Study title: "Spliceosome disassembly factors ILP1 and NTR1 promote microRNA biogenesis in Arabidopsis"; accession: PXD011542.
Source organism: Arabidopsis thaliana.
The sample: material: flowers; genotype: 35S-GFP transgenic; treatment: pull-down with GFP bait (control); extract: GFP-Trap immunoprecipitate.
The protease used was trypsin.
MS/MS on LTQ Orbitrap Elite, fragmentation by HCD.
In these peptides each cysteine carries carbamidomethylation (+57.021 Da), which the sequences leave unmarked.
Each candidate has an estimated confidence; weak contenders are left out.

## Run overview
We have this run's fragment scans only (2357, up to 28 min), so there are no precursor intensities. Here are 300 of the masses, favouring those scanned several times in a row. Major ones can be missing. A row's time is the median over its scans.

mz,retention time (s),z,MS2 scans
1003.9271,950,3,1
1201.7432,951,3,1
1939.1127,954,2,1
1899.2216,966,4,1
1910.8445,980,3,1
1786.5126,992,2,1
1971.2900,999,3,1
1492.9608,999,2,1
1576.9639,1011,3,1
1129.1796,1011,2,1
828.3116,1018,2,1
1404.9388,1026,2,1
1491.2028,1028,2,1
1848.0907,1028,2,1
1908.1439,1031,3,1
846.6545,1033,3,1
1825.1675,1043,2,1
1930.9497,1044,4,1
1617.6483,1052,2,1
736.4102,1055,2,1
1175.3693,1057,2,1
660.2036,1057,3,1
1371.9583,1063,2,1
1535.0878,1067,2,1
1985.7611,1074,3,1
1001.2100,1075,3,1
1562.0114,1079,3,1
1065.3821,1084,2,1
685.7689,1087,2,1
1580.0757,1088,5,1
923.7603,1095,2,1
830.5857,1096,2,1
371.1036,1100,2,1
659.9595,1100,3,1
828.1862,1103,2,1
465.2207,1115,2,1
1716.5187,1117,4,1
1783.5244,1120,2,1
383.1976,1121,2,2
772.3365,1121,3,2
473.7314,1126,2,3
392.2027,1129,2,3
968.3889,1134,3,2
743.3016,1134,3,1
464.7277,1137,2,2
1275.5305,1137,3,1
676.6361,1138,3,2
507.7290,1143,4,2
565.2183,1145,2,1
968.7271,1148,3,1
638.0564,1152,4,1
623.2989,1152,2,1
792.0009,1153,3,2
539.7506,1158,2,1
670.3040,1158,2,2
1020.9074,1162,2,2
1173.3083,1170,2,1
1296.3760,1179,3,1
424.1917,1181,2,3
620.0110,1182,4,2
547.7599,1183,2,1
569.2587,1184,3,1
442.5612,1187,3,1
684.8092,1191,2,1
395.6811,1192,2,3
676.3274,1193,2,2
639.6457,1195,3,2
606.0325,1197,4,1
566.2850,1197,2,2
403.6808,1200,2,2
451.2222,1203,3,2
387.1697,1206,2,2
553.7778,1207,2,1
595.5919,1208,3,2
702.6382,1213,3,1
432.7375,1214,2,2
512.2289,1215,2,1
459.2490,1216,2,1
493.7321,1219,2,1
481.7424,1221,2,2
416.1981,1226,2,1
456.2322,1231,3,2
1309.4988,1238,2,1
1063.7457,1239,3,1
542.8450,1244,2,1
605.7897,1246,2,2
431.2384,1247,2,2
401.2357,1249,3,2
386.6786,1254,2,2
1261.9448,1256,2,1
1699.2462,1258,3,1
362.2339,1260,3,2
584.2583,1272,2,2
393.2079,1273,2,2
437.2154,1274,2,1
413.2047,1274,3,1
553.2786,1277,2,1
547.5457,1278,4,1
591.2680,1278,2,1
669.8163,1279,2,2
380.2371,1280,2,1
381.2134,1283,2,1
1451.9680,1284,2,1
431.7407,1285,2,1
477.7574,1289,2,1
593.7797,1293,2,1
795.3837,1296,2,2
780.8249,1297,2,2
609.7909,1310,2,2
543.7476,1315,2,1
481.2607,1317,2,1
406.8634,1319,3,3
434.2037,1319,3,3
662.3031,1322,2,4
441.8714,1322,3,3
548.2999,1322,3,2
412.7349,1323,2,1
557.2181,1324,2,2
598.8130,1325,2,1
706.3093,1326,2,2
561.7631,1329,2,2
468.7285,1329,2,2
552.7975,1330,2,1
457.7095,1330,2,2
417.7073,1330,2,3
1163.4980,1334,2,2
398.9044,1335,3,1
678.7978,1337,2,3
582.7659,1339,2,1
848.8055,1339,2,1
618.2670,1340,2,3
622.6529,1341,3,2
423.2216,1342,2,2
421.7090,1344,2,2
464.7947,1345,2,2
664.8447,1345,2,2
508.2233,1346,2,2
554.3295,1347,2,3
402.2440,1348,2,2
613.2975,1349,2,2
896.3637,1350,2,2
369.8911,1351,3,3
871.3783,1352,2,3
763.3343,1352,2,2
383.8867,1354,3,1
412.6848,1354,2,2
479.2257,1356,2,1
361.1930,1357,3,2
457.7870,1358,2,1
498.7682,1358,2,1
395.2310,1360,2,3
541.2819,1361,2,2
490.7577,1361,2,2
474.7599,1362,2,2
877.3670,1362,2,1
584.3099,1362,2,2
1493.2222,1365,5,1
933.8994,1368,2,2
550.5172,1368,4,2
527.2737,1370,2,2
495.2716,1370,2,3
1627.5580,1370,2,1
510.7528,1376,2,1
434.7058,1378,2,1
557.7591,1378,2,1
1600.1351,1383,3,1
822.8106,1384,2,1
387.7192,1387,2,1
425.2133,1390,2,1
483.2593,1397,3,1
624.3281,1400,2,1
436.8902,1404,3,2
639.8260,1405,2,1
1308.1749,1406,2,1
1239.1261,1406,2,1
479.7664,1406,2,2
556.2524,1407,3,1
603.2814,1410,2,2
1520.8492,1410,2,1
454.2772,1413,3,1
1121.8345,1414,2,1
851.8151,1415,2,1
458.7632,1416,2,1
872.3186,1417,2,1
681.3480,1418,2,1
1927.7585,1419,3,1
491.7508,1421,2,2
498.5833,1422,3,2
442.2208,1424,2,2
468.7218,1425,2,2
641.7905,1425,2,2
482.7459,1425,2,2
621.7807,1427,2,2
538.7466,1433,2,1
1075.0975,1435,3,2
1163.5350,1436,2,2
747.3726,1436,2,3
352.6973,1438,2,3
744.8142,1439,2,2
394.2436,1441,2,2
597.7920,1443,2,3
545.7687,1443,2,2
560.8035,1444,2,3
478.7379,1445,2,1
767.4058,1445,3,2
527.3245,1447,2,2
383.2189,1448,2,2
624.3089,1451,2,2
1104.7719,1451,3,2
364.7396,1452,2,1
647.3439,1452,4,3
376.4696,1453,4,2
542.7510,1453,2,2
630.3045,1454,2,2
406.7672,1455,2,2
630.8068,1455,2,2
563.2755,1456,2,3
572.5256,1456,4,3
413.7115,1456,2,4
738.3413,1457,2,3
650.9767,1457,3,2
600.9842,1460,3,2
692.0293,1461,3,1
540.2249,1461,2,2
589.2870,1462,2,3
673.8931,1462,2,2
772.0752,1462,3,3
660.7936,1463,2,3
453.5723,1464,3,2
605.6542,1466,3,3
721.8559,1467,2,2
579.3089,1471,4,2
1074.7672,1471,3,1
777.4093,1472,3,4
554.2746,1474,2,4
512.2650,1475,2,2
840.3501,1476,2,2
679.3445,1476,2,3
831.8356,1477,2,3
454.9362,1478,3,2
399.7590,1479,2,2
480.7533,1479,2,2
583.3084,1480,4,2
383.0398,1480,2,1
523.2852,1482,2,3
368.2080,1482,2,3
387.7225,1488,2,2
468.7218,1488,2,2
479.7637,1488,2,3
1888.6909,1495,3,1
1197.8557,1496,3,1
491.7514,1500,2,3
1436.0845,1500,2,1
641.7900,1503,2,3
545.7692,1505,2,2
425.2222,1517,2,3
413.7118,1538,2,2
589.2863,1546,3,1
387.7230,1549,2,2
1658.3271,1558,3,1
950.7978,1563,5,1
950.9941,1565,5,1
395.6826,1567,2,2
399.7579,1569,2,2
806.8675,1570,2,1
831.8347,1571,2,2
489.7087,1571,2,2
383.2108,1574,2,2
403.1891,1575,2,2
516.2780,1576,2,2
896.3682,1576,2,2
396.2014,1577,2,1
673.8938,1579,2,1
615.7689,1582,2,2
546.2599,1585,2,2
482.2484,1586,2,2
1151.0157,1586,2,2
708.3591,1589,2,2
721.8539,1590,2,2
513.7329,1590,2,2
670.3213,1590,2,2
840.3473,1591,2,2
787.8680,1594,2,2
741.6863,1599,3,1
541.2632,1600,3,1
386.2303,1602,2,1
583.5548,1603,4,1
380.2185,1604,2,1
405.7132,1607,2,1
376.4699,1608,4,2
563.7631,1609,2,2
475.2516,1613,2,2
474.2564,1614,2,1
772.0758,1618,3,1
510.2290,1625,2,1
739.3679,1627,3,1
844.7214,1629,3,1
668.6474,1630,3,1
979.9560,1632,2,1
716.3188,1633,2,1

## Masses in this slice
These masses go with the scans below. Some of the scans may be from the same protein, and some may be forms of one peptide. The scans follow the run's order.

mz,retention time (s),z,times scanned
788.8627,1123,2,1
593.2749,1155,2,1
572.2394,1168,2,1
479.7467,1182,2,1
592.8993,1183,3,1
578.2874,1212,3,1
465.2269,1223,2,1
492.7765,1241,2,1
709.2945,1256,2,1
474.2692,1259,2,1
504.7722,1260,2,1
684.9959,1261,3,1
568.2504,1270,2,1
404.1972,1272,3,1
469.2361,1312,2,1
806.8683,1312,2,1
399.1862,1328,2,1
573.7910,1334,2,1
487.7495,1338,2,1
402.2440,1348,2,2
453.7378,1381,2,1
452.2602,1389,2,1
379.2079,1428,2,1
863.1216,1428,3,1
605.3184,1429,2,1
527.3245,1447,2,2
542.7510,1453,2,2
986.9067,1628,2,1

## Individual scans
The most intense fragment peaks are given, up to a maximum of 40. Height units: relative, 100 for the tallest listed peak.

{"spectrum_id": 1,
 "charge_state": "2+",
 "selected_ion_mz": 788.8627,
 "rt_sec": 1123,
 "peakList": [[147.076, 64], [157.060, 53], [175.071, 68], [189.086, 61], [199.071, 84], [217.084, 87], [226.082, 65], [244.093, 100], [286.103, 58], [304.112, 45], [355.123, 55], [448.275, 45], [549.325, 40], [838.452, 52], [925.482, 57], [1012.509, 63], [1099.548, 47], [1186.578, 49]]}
Top hit: SSSESSSSSTTTTTVK - 99%
Protein: DUF1216 domain-containing protein (At3g28830, A0A654FDI8)
Matched peaks: a2 at 147.076; b2-18 at 157.060; b2 at 175.071; internal ST at 189.086; internal SE-18 at 199.071; internal SE at 217.084; b3-18 at 244.093; internal SSE-18 at 286.103; internal SSE at 304.112; y4 at 448.275; y5 at 549.325; y8 at 838.452; y9 at 925.482; y10 at 1012.509; y11 at 1099.548; y12 at 1186.578

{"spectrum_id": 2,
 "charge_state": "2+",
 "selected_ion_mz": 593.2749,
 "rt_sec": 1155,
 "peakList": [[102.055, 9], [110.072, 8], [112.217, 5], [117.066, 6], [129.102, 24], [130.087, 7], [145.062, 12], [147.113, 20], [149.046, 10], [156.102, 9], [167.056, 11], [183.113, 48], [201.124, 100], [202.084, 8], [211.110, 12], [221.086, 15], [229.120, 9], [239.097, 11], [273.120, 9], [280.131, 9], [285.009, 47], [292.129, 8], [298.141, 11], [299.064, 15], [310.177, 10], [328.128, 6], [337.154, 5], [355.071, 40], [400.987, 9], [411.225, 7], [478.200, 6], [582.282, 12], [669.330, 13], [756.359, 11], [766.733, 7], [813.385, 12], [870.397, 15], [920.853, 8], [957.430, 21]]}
Top hit: EVSGGSSGNTYK - 99%
Protein: DUF1216 domain-containing protein (At3g28790, A0A654FGT3)
Matched peaks: a1 at 102.055; internal SG-28 at 117.066; y1-18 at 129.102; y1-17 at 130.087; internal SG at 145.062; y1 at 147.113; a2 at 201.124; internal SGG at 202.084; b2-18 at 211.110; b2 at 229.120; internal GNT at 273.120; b3-18 at 298.141; y2 at 310.177; y3 at 411.225; y5 at 582.282; y6 at 669.330; y7 at 756.359; y8 at 813.385; y9 at 870.397; y10 at 957.430

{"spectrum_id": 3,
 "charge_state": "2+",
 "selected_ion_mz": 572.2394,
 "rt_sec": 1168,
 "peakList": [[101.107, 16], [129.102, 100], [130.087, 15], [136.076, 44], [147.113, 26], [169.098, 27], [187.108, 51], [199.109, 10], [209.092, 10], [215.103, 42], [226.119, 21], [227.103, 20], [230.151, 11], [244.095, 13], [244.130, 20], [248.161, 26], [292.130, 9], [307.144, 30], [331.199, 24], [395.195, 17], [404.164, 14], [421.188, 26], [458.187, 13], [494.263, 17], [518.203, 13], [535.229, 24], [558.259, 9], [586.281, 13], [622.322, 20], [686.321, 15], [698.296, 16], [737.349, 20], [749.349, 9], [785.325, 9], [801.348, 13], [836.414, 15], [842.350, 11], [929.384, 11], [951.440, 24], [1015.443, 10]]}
Top hit: VDSGSYNNCK - 99%
Protein: Basic blue protein (ARPN, Q8LG89)
Matched peaks: imm(K) at 101.107; y1-18 at 129.102; y1-17 at 130.087; imm(Y) at 136.076; y1 at 147.113; a2 at 187.108; b2 at 215.103; y2 at 307.144; y3-17 at 404.164; y3 at 421.188; y4-17 at 518.203; y4 at 535.229; y5 at 698.296; y6 at 785.325; y7 at 842.350; y8 at 929.384

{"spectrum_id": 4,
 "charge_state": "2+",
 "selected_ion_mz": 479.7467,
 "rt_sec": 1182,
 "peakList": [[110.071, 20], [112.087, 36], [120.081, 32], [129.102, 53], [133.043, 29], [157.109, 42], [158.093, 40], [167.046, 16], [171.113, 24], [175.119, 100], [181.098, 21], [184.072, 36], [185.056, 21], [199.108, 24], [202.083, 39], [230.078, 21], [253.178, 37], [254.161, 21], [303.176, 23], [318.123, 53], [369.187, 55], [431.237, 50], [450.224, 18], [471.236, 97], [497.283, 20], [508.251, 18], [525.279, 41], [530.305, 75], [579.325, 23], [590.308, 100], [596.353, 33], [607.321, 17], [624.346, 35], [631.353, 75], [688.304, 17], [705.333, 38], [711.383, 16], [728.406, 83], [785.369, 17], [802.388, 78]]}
Top hit: RPDGVVCR - 99%
Protein: Protein LIKE EARLY STARVATION, chloroplastic (LESV, Q5EAH9)
Matched peaks: imm(R-17) at 112.087; imm(C(cam)) at 133.043; y1-18 at 157.109; y1-17 at 158.093; y1 at 175.119; b2 at 254.161; y2-17 at 318.123; b3 at 369.187; p-17^2 at 471.236; a5 at 497.283; b5-17 at 508.251; b5 at 525.279; y5 at 590.308; a6 at 596.353; b6-17 at 607.321; b6 at 624.346; y6-17 at 688.304; y6 at 705.333; y7-17 at 785.369; y7 at 802.388

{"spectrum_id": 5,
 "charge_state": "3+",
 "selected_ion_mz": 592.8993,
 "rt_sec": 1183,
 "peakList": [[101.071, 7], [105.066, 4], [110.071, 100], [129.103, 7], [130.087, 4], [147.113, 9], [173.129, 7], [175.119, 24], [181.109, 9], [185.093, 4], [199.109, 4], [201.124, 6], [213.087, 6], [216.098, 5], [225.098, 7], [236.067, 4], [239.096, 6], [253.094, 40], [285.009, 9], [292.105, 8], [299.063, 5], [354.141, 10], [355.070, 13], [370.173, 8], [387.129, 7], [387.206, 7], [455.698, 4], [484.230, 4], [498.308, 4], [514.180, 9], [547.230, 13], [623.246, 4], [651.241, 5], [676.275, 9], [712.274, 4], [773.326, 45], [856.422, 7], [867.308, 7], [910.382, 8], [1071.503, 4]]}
Top hit: HDTPDGEDHPECPDR - 99%
Protein: Histone deacetylase 5 (HDA5, Q8RX28)
Matched peaks: imm(H) at 110.071; y1 at 175.119; internal PD-28 at 185.093; internal TP at 199.109; internal PD at 213.087; a2 at 225.098; b2 at 253.094; b3 at 354.141; y3-17 at 370.173; y3 at 387.206; y7^2 at 455.698; internal PDGED at 514.180; y4 at 547.230; b6 at 623.246; internal PDGEDH at 651.241; y5 at 676.275; y12^2 at 712.274; y6 at 773.326; b8 at 867.308; y7 at 910.382

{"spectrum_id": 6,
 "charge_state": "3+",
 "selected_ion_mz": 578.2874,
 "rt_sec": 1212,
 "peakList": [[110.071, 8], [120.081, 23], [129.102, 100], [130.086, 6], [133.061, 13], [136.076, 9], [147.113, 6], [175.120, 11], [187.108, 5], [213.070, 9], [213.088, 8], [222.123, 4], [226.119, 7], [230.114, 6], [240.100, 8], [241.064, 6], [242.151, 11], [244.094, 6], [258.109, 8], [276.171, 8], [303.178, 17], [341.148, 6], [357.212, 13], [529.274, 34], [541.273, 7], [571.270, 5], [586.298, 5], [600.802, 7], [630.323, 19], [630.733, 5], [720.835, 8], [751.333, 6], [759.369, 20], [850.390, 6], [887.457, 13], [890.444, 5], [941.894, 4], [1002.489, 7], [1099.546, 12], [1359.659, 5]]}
Top hit: FKQETPDKETPEQR - 99%
Protein: Small RNA degrading nuclease 3 (SDN3, Q8RXK2)
Matched peaks: imm(F) at 120.081; y1 at 175.120; b2 at 276.171; y2 at 303.178; y4 at 529.274; y9-18^2 at 541.273; y10^2 at 600.802; y5 at 630.323; y12-17^2 at 720.835; y6 at 759.369; y7 at 887.457; y8 at 1002.489; y9 at 1099.546

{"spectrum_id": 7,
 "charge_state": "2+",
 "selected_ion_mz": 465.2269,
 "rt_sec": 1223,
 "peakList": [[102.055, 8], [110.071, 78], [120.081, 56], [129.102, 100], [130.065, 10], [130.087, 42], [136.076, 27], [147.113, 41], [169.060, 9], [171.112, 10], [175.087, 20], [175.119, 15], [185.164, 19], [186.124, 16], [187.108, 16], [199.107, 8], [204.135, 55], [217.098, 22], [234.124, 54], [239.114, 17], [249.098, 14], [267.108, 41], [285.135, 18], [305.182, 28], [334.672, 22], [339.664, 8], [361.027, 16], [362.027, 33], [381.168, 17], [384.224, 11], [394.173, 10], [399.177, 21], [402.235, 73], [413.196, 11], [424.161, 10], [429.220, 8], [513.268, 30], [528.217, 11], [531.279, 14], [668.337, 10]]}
Top hit: NFHEPTGK - 99%
Protein: Probable cysteine protease RDL3 (RDL3, Q9LXW3)
Matched peaks: imm(E) at 102.055; imm(H) at 110.071; imm(F) at 120.081; y1-18 at 129.102; y1-17 at 130.087; y1 at 147.113; internal PT-28 at 171.112; y2-18 at 186.124; y2-17 at 187.108; internal PT at 199.107; y2 at 204.135; a2 at 234.124; internal HE-28 at 239.114; internal HE-18 at 249.098; internal HE at 267.108; internal FH at 285.135; y3 at 305.182; y6^2 at 334.672; b3-18 at 381.168; y4-18 at 384.224; b3 at 399.177; y4 at 402.235; y5-18 at 513.268; b4 at 528.217; y5 at 531.279; y6 at 668.337

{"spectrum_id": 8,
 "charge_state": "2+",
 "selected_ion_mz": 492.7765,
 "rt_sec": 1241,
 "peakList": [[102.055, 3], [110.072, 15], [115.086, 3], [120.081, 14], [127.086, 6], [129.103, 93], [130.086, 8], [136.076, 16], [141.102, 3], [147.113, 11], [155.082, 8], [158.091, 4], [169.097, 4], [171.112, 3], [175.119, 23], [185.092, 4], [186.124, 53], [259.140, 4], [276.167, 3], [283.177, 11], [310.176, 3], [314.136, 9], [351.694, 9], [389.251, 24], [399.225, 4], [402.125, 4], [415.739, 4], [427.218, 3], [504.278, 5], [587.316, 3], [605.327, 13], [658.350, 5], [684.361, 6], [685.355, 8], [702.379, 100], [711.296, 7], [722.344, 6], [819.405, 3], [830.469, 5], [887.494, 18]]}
Top hit: PGKPTDLTR - 99%
Protein: Clathrin light chain 2 (CLC2, O04209)
Matched peaks: a2 at 127.086; b2 at 155.082; y1-17 at 158.091; y1 at 175.119; internal GK at 186.124; y2-17 at 259.140; y2 at 276.167; b3 at 283.177; internal PTD at 314.136; y6^2 at 351.694; y3 at 389.251; y7^2 at 415.739; internal PTDL at 427.218; y4 at 504.278; y5-18 at 587.316; y5 at 605.327; y6-17 at 685.355; y6 at 702.379; y7 at 830.469; y8 at 887.494

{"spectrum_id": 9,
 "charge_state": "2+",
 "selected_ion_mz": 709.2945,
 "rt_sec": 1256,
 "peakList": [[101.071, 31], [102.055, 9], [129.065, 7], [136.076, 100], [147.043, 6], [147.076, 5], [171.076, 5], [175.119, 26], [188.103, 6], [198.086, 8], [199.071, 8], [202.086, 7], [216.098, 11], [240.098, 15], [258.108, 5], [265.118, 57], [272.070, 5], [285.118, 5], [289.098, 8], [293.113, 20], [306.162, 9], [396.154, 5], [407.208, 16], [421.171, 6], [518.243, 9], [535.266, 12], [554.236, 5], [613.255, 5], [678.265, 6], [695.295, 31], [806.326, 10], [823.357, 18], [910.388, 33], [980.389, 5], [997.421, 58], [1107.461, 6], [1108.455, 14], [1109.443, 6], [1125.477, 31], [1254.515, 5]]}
Top hit: YEQSSQCQTMR - 99%
Protein: AmmeMemoRadiSam system protein B (At2g25280, Q9SIR5)
Matched peaks: imm(Q) at 101.071; imm(E) at 102.055; imm(Y) at 136.076; y1 at 175.119; internal QS-28 at 188.103; internal QS-18 at 198.086; internal QS at 216.098; internal EQ-18 at 240.098; internal EQ at 258.108; a2 at 265.118; internal QC at 289.098; b2 at 293.113; y2 at 306.162; y3 at 407.208; b3 at 421.171; y4-17 at 518.243; y4 at 535.266; y9-18^2 at 554.236; y5-17 at 678.265; y5 at 695.295; y6-17 at 806.326; y6 at 823.357; y7 at 910.388; y8-17 at 980.389; y8 at 997.421; y9-18 at 1107.461; y9-17 at 1108.455; y9 at 1125.477; y10 at 1254.515

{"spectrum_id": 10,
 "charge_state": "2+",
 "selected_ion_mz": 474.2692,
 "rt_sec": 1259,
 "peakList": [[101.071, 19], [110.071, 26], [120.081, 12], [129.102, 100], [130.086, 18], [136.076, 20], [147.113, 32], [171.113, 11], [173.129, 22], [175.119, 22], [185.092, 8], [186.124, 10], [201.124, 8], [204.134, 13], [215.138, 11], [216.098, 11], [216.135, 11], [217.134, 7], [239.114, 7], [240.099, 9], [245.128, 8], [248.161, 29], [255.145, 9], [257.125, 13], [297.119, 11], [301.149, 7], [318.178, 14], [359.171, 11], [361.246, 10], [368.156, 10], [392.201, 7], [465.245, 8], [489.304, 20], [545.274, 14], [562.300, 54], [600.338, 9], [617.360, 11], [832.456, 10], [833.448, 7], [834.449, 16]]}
Top hit: IGSKPFNGK - 99%
Protein: Beta-D-glucopyranosyl abscisate beta-glucosidase (BGLU18, Q9SE50)
Matched peaks: imm(F) at 120.081; y1-18 at 129.102; y1-17 at 130.086; y1 at 147.113; b2 at 171.113; y2-18 at 186.124; y2 at 204.134; y3-17 at 301.149; y3 at 318.178; internal PFN at 359.171; y4 at 465.245; y5-17 at 545.274; y5 at 562.300; y8 at 834.449

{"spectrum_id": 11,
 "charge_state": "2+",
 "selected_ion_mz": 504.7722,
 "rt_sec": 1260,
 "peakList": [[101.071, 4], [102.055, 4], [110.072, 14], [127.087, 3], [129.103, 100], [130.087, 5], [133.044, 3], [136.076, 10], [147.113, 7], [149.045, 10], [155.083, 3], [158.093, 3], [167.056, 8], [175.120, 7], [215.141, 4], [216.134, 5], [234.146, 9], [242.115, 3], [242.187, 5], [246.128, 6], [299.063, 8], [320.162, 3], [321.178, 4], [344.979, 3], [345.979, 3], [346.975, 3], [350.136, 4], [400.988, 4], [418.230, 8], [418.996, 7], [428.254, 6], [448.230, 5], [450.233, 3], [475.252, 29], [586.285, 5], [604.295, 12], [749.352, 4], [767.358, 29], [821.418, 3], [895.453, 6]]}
Top hit: IKYEGPSSK - 99%
Protein: Xylose isomerase (XYLA, Q9FKK7)
Matched peaks: imm(E) at 102.055; y1-18 at 129.103; y1-17 at 130.087; imm(Y) at 136.076; y1 at 147.113; y2-18 at 216.134; y2 at 234.146; internal GPS at 242.115; b2 at 242.187; y3 at 321.178; internal YEG at 350.136; y4 at 418.230; y8^2 at 448.230; y5 at 475.252; y6-18 at 586.285; y6 at 604.295; y7-18 at 749.352; y7 at 767.358; y8 at 895.453

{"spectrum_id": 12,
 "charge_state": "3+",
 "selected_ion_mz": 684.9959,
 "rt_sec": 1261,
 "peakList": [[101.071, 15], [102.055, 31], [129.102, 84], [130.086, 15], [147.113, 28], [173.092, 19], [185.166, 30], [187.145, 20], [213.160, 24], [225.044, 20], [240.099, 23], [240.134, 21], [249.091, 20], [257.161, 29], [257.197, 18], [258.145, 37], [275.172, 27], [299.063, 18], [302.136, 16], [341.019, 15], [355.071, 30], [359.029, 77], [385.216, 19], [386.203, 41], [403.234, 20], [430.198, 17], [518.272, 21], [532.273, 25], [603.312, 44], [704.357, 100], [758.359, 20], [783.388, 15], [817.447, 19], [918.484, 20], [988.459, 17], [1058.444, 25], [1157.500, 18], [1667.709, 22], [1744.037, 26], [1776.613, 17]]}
Top hit: KKEENEETM[Oxidation]TLTAEQQK - 99%
Protein: hypothetical protein (AT9943_LOCUS12349, A0A7G2ETK8)
Matched peaks: imm(Q) at 101.071; imm(E) at 102.055; b2^2 at 129.102; y1-17 at 130.086; y1 at 147.113; internal TA at 173.092; internal TM[Oxidation] at 249.091; y2-18 at 257.161; b2 at 257.197; b4^2 at 258.145; y2 at 275.172; internal TAE at 302.136; y3-17 at 386.203; y3 at 403.234; y4 at 532.273; y5 at 603.312; y6 at 704.357; y7 at 817.447; y8 at 918.484; b8 at 988.459

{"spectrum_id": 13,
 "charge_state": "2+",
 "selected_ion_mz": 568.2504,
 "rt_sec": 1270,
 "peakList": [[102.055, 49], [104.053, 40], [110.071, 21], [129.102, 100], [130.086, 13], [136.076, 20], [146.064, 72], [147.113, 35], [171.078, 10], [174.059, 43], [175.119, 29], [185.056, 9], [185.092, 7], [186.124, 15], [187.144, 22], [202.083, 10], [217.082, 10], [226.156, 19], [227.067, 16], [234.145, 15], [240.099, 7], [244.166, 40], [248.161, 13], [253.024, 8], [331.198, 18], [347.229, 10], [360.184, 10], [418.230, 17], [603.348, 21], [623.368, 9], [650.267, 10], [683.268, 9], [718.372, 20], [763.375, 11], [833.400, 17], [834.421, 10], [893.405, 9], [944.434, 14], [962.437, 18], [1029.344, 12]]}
Top hit: [Acetyl]-MEDDGKSSPK - 99%
Protein: Methionine--tRNA ligase, cytoplasmic (At4g13780, Q9SVN5)
Matched peaks: imm(E) at 102.055; imm(M) at 104.053; y1-18 at 129.102; y1-17 at 130.086; a1 at 146.064; y1 at 147.113; b1 at 174.059; internal SP at 185.092; internal GK at 186.124; y2-18 at 226.156; y2 at 244.166; y3 at 331.198; y4 at 418.230; y6 at 603.348; y7 at 718.372; y8 at 833.400; y9-18 at 944.434; y9 at 962.437

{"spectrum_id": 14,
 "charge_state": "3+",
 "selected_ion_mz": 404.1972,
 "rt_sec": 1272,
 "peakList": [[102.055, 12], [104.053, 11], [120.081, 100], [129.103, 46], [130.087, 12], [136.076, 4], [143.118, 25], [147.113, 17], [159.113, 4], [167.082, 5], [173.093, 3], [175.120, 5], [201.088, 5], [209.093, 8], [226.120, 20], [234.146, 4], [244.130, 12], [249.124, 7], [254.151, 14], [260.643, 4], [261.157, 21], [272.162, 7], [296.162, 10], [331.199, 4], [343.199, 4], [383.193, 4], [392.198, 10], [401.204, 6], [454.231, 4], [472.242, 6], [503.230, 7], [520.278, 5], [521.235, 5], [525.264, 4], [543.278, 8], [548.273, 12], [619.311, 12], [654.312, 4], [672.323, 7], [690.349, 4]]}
Top hit: no reliable match

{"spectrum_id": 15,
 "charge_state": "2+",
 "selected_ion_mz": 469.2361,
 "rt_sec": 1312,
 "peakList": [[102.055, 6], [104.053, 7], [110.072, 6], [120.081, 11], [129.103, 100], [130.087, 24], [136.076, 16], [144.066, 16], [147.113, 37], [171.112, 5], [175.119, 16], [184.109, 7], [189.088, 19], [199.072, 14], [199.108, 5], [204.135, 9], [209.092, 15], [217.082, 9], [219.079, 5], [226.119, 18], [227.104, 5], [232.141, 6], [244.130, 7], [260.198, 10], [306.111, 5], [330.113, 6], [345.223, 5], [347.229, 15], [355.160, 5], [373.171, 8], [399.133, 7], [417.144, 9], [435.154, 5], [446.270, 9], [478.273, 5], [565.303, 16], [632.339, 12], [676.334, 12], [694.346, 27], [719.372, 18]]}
Top hit: DKESMSLK - 99%
Protein: Plant UBX domain-containing protein 10 (PUX10, Q9M0N1)
Matched peaks: imm(E) at 102.055; imm(M) at 104.053; y1-18 at 129.103; y1-17 at 130.087; y1 at 147.113; b2-18 at 226.119; b2-17 at 227.104; b2 at 244.130; y2 at 260.198; internal SMS at 306.111; y3 at 347.229; b3-18 at 355.160; b3 at 373.171; internal ESMS at 435.154; y4 at 478.273; y5 at 565.303; y6-18 at 676.334; y6 at 694.346

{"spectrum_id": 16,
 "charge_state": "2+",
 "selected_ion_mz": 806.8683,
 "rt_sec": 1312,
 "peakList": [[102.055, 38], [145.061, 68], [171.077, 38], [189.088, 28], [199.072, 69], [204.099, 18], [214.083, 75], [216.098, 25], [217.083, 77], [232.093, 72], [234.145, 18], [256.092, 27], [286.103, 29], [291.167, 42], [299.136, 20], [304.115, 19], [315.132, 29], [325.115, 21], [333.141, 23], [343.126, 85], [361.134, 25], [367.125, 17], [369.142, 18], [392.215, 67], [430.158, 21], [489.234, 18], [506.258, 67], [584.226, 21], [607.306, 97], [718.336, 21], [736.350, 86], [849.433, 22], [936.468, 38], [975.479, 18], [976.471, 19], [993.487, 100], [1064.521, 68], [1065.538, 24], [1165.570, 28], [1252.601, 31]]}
Top hit: SGSESTAGSIETNTGSK - 99%
Protein: DUF1216 domain-containing protein (At3g28790, A0A654FGT3)
Matched peaks: imm(E) at 102.055; b2 at 145.061; internal ST-18 at 171.077; internal ST at 189.088; internal SE-18 at 199.072; a3 at 204.099; b3-18 at 214.083; internal TN at 216.098; internal SE at 217.083; b3 at 232.093; y2 at 234.145; internal SES-18 at 286.103; y3 at 291.167; internal SES at 304.115; a4 at 333.141; b4-18 at 343.126; b4 at 361.134; y4 at 392.215; b5-18 at 430.158; y5-17 at 489.234; y5 at 506.258; y6 at 607.306; y7-18 at 718.336; y7 at 736.350; y8 at 849.433; y9 at 936.468; y10-18 at 975.479; y10 at 993.487; y11 at 1064.521; y12 at 1165.570; y13 at 1252.601

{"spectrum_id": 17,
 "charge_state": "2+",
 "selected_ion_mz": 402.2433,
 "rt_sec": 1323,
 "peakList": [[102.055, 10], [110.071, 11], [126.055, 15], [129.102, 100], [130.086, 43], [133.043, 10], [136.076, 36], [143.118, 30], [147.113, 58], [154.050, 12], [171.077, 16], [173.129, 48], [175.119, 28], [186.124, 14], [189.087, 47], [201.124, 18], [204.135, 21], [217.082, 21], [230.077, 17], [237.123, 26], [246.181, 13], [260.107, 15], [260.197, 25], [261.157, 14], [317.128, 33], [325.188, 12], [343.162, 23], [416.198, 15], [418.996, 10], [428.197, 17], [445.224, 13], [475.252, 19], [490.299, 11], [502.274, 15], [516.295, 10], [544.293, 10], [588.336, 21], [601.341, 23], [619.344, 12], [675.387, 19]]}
Top hit: KGVCVLK - 98%
Protein: DEAD-box ATP-dependent RNA helicase 12 (RH12, Q9M2E0) (or a close relative)
Matched peaks: y1-18 at 129.102; y1-17 at 130.086; imm(C(cam)) at 133.043; y1 at 147.113; b2 at 186.124; y2 at 260.197; internal GVC at 317.128; internal GVCV at 416.198; b4-17 at 428.197; b4 at 445.224; y4-17 at 502.274; a5 at 516.295; b5 at 544.293; y5-17 at 601.341; y6 at 675.387

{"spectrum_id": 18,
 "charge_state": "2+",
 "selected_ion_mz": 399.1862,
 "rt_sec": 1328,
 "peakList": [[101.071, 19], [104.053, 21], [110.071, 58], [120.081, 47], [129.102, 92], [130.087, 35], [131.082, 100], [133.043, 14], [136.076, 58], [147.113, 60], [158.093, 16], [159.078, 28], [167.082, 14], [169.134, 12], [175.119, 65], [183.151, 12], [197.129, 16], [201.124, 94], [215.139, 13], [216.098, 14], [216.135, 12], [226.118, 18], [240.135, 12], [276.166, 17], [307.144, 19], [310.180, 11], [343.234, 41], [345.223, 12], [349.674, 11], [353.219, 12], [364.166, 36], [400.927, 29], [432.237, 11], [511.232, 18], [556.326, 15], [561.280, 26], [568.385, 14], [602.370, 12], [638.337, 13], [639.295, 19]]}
Top hit: SAGAFGCK - 90%
Protein: Histone deacetylase HDT3 (HDT3, Q9LZR5)
Matched peaks: imm(F) at 120.081; y1-18 at 129.102; y1-17 at 130.087; a2 at 131.082; imm(C(cam)) at 133.043; y1 at 147.113; b2 at 159.078; b3 at 216.098; y2 at 307.144; y3 at 364.166; y4 at 511.232; y6 at 639.295

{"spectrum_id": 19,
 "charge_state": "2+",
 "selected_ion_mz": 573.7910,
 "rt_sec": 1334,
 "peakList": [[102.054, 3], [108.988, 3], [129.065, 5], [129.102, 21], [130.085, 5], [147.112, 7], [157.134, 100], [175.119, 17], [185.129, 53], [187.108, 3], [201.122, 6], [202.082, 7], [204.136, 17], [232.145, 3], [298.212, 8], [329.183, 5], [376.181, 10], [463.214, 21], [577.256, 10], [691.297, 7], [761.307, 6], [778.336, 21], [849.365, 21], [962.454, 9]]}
Top hit: AILASNNSGDGK - 99%
Protein: Protein LIKE EARLY STARVATION, chloroplastic (LESV, Q5EAH9)
Matched peaks: y1-18 at 129.102; y1-17 at 130.085; y1 at 147.112; a2 at 157.134; b2 at 185.129; y2-17 at 187.108; internal SN at 202.082; y2 at 204.136; b3 at 298.212; y4 at 376.181; y5 at 463.214; y6 at 577.256; y7 at 691.297; y8-17 at 761.307; y8 at 778.336; y9 at 849.365; y10 at 962.454

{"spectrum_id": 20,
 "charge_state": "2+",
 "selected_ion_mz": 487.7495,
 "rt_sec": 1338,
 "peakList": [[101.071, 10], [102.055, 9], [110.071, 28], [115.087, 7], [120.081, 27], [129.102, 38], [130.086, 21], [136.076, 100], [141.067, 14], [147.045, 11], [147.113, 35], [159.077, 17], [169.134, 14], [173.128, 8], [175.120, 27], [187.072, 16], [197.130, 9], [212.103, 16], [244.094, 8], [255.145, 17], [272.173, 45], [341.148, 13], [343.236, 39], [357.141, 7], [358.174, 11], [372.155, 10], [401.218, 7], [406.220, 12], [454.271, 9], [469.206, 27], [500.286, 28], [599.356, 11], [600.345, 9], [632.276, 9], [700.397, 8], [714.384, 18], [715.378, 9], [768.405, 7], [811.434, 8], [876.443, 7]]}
Top hit: YPNEQPVK - 99%
Protein: Exopolygalacturonase clone GBGA483 (At3g07850, P49063)
Matched peaks: imm(Q) at 101.071; imm(E) at 102.055; y1-18 at 129.102; y1-17 at 130.086; imm(Y) at 136.076; y1 at 147.113; internal PNE at 341.148; y3 at 343.236; internal NEQ at 372.155; y7^2 at 406.220; y4-17 at 454.271; internal PNEQ at 469.206; y5 at 600.345; b5 at 632.276; y6 at 714.384; y7 at 811.434

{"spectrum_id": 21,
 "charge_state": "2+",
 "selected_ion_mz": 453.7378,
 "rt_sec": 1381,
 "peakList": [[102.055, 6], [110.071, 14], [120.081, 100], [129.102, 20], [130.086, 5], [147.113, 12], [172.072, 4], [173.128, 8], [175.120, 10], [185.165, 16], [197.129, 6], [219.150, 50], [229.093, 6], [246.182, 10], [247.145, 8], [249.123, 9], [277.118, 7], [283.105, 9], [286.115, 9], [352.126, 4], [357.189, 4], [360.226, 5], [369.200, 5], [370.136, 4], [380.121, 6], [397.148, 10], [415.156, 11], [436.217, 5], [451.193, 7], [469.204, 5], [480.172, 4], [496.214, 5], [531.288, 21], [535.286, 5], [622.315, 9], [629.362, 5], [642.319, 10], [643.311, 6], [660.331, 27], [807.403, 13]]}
Top hit: VFEGNNVK - 99%
Protein: AmmeMemoRadiSam system protein B (At2g25280, Q9SIR5)
Matched peaks: imm(E) at 102.055; imm(F) at 120.081; y1-18 at 129.102; y1-17 at 130.086; y1 at 147.113; internal GN at 172.072; a2 at 219.150; internal NN at 229.093; y2 at 246.182; b2 at 247.145; internal FE-28 at 249.123; internal FE at 277.118; internal GNN at 286.115; y3 at 360.226; internal EGNN at 415.156; y5 at 531.288; y6-18 at 642.319; y6-17 at 643.311; y6 at 660.331; y7 at 807.403

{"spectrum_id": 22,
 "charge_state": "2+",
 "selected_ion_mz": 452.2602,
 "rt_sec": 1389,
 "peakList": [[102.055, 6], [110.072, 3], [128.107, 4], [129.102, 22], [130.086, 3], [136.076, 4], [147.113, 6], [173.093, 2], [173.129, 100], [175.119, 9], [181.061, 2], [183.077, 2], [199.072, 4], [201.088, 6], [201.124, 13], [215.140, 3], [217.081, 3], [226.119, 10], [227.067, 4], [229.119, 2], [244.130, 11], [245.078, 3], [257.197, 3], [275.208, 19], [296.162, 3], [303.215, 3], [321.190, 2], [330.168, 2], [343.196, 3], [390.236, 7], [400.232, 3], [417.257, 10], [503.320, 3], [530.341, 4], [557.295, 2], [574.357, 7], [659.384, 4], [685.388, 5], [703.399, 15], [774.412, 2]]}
Top hit: SIEALDKK - 99%
Protein: AmmeMemoRadiSam system protein B (At2g25280, Q9SIR5)
Matched peaks: imm(E) at 102.055; y1-18 at 129.102; y1-17 at 130.086; y1 at 147.113; internal EA-28 at 173.093; a2 at 173.129; internal EA-18 at 183.077; internal EA at 201.088; b2 at 201.124; internal LD at 229.119; internal DK at 244.130; y2-18 at 257.197; y2 at 275.208; b3 at 330.168; y6-18^2 at 343.196; y3 at 390.236; y7-17^2 at 400.232; y4 at 503.320; y5 at 574.357; y6-18 at 685.388; y6 at 703.399

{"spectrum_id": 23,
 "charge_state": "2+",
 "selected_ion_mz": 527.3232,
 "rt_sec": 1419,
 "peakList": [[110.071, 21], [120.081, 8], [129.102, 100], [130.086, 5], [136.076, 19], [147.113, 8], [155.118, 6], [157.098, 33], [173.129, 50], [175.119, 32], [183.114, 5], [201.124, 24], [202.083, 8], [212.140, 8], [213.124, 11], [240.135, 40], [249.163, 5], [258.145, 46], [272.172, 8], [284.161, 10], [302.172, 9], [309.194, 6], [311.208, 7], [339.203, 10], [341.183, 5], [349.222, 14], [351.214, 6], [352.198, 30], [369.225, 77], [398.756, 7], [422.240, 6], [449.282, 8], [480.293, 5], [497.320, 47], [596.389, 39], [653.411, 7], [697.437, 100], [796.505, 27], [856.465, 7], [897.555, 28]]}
Top hit: GVTVTVKPPR - 99%
Protein: Subtilisin-like protease SBT1.6 (SBT1.6, O49607)
Matched peaks: a2 at 129.102; b2 at 157.098; internal VT-28 at 173.129; y1 at 175.119; internal VT-18 at 183.114; internal VT at 201.124; b3-18 at 240.135; b3 at 258.145; y2 at 272.172; internal TVT-18 at 284.161; internal TVT at 302.172; b4-18 at 339.203; y6^2 at 349.222; y3-18 at 351.214; y3-17 at 352.198; y3 at 369.225; y7^2 at 398.756; y8^2 at 449.282; y4-17 at 480.293; y4 at 497.320; y5 at 596.389; y6 at 697.437; y7 at 796.505; y8 at 897.555

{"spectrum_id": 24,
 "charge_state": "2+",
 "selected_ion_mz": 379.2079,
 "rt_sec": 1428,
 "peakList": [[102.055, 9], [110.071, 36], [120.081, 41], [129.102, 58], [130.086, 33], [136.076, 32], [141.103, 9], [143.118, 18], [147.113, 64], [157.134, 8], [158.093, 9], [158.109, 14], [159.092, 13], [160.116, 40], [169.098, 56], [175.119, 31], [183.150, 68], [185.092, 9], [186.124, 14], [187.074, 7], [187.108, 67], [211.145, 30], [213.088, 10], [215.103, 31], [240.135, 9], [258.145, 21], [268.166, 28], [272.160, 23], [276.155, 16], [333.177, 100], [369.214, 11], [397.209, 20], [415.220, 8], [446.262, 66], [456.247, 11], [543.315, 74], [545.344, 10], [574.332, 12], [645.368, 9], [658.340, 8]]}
Top hit: VDPLGEK - 90%; alternatively VDAPVEK - 5%
More than one peptide fits the precursor and some of the fragments.
Protein: Reticulon-like protein B1 (RTNLB1, Q9SUR3)
Matched peaks for the leading candidate: imm(E) at 102.055; y1-18 at 129.102; y1-17 at 130.086; y1 at 147.113; internal PL-28 at 183.150; internal DP-28 at 185.092; a2 at 187.108; internal PL at 211.145; internal DP at 213.088; b2 at 215.103; y2-18 at 258.145; internal PLG at 268.166; y5^2 at 272.160; y2 at 276.155; y3 at 333.177; internal PLGE at 397.209; y4 at 446.262; y5 at 543.315; y6 at 658.340

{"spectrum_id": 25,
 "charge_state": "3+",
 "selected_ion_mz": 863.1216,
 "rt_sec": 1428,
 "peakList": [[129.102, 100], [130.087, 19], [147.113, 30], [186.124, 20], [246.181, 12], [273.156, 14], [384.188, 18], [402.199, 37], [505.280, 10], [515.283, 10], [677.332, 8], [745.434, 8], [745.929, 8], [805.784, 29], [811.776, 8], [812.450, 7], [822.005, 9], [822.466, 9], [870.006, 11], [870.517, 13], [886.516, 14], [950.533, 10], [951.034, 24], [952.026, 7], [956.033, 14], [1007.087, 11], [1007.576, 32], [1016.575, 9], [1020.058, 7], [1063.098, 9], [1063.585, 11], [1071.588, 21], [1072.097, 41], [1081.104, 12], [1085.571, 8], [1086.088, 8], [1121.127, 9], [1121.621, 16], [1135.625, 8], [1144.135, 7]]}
Top hit: not identified

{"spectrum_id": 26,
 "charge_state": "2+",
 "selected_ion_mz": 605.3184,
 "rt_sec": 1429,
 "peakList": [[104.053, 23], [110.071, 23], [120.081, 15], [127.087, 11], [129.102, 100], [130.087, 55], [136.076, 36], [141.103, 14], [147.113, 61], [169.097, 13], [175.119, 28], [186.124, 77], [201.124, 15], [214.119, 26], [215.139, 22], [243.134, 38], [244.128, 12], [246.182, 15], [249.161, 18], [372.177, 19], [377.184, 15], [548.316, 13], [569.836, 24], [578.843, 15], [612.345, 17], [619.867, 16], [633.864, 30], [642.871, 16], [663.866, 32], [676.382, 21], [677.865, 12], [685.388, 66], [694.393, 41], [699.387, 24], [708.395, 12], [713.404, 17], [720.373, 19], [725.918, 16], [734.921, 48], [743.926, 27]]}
Top hit: NVYIMADKQK - 45%; alternatively something unlisted - 55%
Protein: Green fluorescent protein (GFP, P42212, Aequorea victoria), if the peptide is right
Matched peaks: imm(M) at 104.053; y1-18 at 129.102; y1-17 at 130.087; imm(Y) at 136.076; y1 at 147.113; a2 at 186.124; b2 at 214.119; b3 at 377.184; y6 at 720.373

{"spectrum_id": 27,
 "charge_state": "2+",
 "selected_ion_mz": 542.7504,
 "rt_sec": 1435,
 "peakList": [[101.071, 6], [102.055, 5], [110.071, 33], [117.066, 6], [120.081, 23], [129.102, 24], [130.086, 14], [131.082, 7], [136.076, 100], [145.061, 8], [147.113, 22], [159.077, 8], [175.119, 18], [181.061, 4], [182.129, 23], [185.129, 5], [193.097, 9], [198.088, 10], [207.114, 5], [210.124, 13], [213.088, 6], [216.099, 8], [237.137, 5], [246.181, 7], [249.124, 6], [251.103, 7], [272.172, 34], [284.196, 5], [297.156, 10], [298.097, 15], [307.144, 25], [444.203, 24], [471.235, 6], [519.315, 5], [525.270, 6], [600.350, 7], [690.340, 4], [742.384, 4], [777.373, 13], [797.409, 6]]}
Top hit: SGYSFVHCK - 90%
Protein: Pectinesterase PPME1 (PPME1, Q84WM7) (or a close relative)
Matched peaks: imm(H) at 110.071; a2 at 117.066; imm(F) at 120.081; y1-18 at 129.102; y1-17 at 130.086; imm(Y) at 136.076; b2 at 145.061; y1 at 147.113; internal VH at 237.137; internal YS at 251.103; internal HC at 298.097; y2 at 307.144; y3 at 444.203; internal SFVH at 471.235; y5 at 690.340; y6 at 777.373

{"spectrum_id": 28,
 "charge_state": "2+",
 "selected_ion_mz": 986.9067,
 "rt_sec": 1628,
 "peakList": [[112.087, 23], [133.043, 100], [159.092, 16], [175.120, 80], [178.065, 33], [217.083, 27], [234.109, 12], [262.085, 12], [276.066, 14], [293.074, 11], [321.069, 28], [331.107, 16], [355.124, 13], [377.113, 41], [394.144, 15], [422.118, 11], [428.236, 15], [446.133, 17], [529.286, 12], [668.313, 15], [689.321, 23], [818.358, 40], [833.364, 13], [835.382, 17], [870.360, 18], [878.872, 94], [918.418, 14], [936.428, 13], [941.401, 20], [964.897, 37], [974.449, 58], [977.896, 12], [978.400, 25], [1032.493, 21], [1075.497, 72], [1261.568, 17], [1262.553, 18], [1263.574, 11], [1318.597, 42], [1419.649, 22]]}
Top hit: TDCCTGWTGVECTNRR - 90%
Protein: Leucine-rich repeat protein FLOR 1 (FLR1, Q9LH52)
Matched peaks: imm(R-17) at 112.087; imm(C(cam)) at 133.043; imm(W) at 159.092; y1 at 175.120; b2 at 217.083; internal CT at 262.085; internal DC at 276.066; internal CC-28 at 293.074; internal CC at 321.069; b3 at 377.113; internal CCT at 422.118; y3-17 at 428.236; y4-17 at 529.286; y11^2 at 668.313; y5-17 at 689.321; y6-17 at 818.358; y6 at 835.382; y14-17^2 at 870.360; y14^2 at 878.872; y8-17 at 974.449; p-18^2 at 977.896; p-17^2 at 978.400; y9-17 at 1075.497; y10-17 at 1261.568; y11-17 at 1318.597; y12-17 at 1419.649

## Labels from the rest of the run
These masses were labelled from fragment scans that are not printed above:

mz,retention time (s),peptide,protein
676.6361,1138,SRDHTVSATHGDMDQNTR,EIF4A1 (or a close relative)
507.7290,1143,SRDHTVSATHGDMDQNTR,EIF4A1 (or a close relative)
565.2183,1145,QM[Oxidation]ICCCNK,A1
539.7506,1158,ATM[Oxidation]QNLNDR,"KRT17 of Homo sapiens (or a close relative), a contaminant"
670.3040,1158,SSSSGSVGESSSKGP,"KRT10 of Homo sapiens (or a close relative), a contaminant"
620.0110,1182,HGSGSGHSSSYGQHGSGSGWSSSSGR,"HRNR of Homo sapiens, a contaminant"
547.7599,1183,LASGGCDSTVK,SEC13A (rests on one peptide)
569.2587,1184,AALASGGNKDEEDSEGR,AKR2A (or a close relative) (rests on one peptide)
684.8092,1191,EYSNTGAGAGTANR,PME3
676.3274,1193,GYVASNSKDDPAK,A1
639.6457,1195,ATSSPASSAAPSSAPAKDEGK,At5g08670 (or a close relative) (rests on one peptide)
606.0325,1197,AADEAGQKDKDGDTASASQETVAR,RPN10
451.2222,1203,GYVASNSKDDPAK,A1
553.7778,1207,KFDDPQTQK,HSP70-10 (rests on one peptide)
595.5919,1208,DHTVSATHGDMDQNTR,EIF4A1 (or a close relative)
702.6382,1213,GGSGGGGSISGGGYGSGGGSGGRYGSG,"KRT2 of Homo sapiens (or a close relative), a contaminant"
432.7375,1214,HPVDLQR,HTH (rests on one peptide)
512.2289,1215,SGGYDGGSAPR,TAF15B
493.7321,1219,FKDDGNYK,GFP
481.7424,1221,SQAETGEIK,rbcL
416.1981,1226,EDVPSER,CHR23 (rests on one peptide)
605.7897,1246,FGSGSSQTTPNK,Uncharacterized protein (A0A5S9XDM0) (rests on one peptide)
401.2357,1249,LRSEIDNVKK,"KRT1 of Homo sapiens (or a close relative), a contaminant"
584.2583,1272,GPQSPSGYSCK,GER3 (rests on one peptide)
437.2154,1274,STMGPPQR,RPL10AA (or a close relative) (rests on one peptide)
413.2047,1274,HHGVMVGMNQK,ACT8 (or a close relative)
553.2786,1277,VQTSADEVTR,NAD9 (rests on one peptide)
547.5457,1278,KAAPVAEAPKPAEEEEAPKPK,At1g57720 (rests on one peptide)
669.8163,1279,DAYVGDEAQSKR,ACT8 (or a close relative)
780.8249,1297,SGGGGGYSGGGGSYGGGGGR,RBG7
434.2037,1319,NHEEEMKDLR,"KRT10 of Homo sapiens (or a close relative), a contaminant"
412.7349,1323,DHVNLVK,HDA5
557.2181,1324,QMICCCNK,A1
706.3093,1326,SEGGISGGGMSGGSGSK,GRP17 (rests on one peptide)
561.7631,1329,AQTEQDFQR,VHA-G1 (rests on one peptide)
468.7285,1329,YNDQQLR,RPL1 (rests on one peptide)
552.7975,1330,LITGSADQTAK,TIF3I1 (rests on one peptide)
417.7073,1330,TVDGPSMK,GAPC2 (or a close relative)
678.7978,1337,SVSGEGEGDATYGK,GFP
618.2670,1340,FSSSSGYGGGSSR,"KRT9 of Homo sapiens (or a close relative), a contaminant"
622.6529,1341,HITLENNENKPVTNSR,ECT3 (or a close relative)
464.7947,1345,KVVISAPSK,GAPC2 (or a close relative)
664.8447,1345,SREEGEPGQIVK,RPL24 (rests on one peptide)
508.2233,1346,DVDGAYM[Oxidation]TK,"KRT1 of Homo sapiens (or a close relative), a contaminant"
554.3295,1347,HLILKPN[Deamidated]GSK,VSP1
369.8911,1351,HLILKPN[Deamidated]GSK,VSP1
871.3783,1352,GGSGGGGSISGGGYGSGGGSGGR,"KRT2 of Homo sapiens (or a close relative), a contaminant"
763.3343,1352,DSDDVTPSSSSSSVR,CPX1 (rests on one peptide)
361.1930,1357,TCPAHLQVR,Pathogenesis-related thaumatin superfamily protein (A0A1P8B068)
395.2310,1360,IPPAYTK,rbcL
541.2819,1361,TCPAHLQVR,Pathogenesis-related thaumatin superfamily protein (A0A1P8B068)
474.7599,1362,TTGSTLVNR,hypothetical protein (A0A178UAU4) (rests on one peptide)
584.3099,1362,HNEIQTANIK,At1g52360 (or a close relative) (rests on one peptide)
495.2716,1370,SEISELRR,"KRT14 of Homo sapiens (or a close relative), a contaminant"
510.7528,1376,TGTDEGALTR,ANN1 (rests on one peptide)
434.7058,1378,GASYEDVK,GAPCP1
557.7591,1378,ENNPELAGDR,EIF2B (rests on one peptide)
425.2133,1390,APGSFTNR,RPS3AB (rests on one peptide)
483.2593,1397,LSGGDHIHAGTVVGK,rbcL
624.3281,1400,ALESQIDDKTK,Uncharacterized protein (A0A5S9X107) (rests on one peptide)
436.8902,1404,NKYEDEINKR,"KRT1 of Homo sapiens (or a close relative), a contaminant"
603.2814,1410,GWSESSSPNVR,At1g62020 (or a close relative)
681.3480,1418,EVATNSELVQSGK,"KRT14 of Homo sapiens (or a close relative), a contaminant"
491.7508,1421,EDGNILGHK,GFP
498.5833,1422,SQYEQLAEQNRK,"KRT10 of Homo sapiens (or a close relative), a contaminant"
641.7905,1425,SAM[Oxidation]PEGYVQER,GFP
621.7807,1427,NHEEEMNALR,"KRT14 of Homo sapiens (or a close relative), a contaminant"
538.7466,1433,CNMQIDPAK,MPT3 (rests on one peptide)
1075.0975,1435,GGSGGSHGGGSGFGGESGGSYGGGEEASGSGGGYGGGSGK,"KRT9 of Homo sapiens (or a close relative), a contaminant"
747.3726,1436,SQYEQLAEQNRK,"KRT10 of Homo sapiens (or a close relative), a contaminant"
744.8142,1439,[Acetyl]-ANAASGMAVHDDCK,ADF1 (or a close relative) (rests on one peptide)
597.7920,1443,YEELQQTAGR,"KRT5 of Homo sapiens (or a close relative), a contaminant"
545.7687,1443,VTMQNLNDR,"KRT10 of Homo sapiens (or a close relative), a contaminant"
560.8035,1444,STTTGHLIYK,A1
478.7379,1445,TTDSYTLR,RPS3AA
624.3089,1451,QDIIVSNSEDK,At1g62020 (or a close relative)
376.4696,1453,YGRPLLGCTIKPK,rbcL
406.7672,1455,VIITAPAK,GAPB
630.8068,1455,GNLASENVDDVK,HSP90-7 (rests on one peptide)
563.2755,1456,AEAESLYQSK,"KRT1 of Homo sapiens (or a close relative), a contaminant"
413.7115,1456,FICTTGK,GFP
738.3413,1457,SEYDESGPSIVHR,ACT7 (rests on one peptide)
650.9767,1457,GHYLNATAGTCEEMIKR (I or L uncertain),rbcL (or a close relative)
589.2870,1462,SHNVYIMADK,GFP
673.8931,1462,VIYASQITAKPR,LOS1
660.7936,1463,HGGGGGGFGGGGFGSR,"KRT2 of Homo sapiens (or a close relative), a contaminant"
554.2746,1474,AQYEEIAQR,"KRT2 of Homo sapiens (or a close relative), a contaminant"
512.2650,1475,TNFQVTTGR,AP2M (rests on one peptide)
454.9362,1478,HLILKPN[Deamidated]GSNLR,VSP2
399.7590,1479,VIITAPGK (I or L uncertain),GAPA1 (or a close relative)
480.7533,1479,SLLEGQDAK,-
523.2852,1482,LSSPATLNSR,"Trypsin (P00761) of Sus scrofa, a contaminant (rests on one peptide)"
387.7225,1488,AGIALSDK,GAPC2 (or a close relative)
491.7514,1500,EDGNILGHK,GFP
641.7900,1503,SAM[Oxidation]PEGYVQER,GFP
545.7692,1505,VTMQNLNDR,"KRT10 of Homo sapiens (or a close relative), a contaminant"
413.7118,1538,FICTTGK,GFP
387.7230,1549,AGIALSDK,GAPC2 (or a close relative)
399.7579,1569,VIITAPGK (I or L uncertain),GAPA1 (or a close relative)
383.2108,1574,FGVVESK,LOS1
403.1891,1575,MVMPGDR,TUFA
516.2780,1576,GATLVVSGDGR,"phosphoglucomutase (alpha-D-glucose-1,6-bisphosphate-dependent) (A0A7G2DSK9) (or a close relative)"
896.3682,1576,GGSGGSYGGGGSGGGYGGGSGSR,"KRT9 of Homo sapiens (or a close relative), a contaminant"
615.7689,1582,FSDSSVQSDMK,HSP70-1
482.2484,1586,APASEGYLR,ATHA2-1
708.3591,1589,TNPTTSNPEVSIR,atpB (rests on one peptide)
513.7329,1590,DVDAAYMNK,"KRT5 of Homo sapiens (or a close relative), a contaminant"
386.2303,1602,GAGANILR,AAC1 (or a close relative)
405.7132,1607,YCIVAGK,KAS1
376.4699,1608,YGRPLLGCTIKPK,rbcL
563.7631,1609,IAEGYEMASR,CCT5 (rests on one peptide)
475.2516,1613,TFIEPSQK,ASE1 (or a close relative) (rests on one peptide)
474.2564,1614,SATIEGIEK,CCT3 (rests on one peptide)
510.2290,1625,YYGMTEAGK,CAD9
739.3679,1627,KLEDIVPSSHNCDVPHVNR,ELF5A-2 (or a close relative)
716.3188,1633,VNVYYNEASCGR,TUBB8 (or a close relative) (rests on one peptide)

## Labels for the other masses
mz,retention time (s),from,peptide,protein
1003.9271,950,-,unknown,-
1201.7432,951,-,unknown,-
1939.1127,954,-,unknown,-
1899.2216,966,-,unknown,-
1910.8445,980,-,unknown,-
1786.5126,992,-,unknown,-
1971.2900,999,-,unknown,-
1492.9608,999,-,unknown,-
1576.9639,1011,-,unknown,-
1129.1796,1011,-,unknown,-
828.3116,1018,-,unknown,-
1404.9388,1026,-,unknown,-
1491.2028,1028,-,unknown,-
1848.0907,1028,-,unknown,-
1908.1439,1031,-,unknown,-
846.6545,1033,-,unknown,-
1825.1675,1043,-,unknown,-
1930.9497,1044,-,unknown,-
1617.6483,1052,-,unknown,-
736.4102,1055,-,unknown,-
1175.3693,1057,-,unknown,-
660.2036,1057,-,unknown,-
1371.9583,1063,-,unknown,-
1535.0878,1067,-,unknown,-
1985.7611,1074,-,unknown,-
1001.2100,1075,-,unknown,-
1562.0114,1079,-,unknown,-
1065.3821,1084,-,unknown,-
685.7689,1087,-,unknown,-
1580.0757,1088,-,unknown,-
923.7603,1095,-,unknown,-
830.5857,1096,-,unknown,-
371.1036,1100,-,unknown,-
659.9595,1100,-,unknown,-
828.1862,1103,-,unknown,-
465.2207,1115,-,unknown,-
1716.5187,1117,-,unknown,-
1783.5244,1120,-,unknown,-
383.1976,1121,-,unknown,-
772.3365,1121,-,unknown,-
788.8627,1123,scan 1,SSSESSSSSTTTTTVK,DUF1216 domain-containing protein (A0A654FDI8)
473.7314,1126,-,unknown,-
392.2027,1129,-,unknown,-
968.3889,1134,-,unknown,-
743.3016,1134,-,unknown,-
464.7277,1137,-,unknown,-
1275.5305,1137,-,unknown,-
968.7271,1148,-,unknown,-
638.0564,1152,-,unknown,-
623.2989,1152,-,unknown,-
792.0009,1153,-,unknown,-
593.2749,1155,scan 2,EVSGGSSGNTYK,DUF1216 domain-containing protein (A0A654FGT3)
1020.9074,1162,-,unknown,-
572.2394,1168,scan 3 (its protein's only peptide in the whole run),VDSGSYNNCK,ARPN (rests on one peptide)
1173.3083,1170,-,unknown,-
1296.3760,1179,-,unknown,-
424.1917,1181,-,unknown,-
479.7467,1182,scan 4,RPDGVVCR,LESV
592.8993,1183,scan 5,HDTPDGEDHPECPDR,HDA5
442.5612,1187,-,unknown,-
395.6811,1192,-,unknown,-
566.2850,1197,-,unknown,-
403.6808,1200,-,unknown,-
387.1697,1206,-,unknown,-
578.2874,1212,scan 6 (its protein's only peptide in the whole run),FKQETPDKETPEQR,SDN3 (rests on one peptide)
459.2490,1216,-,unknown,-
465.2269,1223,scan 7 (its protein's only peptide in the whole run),NFHEPTGK,RDL3 (rests on one peptide)
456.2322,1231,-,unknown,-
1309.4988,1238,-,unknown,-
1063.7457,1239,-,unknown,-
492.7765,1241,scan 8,PGKPTDLTR,CLC2
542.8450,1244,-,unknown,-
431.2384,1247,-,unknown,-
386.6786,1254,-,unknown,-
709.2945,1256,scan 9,YEQSSQCQTMR,AmmeMemoRadiSam system protein B (Q9SIR5)
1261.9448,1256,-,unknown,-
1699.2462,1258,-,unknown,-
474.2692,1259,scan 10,IGSKPFNGK,BGLU18
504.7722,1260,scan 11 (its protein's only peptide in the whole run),IKYEGPSSK,XYLA (rests on one peptide)
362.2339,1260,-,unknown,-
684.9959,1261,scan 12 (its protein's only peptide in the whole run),KKEENEETM[Oxidation]TLTAEQQK,hypothetical protein (A0A7G2ETK8) (rests on one peptide)
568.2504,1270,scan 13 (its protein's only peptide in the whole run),[Acetyl]-MEDDGKSSPK,At4g13780 (rests on one peptide)
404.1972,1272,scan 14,unknown,-
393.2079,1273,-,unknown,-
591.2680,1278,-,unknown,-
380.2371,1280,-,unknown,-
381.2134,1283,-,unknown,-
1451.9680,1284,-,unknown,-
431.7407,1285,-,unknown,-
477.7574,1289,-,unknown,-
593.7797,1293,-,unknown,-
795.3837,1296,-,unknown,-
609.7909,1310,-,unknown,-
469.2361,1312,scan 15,DKESMSLK,PUX10
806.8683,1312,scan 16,SGSESTAGSIETNTGSK,DUF1216 domain-containing protein (A0A654FGT3)
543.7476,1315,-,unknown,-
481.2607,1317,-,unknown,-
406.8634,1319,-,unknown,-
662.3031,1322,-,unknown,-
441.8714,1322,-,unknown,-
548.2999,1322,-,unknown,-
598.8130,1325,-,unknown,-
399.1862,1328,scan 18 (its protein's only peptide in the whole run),SAGAFGCK,HDT3 (rests on one peptide)
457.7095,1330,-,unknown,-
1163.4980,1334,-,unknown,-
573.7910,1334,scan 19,AILASNNSGDGK,LESV
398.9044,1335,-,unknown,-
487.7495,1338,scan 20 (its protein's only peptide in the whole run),YPNEQPVK,At3g07850 (rests on one peptide)
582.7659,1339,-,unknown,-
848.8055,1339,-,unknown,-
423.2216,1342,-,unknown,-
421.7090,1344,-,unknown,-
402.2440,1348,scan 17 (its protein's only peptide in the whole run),KGVCVLK,RH12 (or a close relative) (rests on one peptide)
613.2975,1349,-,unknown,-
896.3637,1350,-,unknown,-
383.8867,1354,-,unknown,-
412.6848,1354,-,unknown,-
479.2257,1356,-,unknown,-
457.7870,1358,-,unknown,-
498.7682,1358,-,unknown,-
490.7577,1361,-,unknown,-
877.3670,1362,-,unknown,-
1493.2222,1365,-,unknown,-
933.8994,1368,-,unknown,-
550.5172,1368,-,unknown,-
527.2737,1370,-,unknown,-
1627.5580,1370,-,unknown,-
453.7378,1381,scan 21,VFEGNNVK,AmmeMemoRadiSam system protein B (Q9SIR5)
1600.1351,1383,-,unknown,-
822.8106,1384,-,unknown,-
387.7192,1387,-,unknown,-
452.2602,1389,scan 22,SIEALDKK,AmmeMemoRadiSam system protein B (Q9SIR5)
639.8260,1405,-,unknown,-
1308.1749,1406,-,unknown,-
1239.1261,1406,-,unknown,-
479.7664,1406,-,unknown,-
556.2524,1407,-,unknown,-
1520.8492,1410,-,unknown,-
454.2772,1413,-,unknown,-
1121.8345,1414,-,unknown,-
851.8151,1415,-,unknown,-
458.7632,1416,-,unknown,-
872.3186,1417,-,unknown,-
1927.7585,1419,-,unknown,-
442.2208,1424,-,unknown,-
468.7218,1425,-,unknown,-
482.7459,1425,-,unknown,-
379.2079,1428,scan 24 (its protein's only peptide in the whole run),VDPLGEK,RTNLB1 (rests on one peptide)
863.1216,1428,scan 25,unknown,-
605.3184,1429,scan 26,NVYIMADKQK (only a guess),"GFP, if the peptide is right"
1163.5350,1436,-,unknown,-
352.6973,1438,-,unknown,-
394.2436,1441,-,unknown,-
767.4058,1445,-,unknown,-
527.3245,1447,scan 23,GVTVTVKPPR,SBT1.6
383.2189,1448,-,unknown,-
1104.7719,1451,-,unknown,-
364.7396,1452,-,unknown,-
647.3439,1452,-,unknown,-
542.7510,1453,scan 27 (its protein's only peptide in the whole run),SGYSFVHCK,PPME1 (or a close relative) (rests on one peptide)
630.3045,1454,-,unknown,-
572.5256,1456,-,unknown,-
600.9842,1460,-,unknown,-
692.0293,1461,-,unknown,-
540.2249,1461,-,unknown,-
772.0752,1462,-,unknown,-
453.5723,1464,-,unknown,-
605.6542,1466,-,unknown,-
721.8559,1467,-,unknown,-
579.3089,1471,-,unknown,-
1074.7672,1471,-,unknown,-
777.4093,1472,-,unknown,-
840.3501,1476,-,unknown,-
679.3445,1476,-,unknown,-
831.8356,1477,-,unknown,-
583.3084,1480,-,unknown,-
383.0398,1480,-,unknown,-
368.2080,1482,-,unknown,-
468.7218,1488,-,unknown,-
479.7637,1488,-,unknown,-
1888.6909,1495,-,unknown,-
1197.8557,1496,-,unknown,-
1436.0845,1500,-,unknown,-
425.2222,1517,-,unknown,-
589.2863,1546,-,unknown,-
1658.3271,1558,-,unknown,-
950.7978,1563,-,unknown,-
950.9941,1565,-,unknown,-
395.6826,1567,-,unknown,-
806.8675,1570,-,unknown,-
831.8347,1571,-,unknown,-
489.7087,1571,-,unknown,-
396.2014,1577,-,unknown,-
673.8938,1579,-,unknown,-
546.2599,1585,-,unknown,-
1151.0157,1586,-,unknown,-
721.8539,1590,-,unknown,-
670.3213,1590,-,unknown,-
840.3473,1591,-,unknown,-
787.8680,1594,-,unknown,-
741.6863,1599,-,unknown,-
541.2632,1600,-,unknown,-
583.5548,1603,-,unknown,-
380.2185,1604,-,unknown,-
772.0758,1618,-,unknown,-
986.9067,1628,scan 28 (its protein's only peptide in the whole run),TDCCTGWTGVECTNRR,FLR1 (rests on one peptide)
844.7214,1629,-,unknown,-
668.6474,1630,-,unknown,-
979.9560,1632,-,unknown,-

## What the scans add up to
- Scans 2 and 16: 2 peptides of DUF1216 domain-containing protein (At3g28790, A0A654FGT3). These scans cover residues 222-238 and 253-264 of its 608 residues.
- Scans 4 and 19: 2 peptides of Protein LIKE EARLY STARVATION, chloroplastic (LESV, Q5EAH9). These scans cover residues 141-152 and 328-335 of its 578 residues.
- Scans 9, 21 and 22: 3 peptides of AmmeMemoRadiSam system protein B (At2g25280, Q9SIR5). These scans cover residues 141-148, 208-215 and 266-276 of its 291 residues.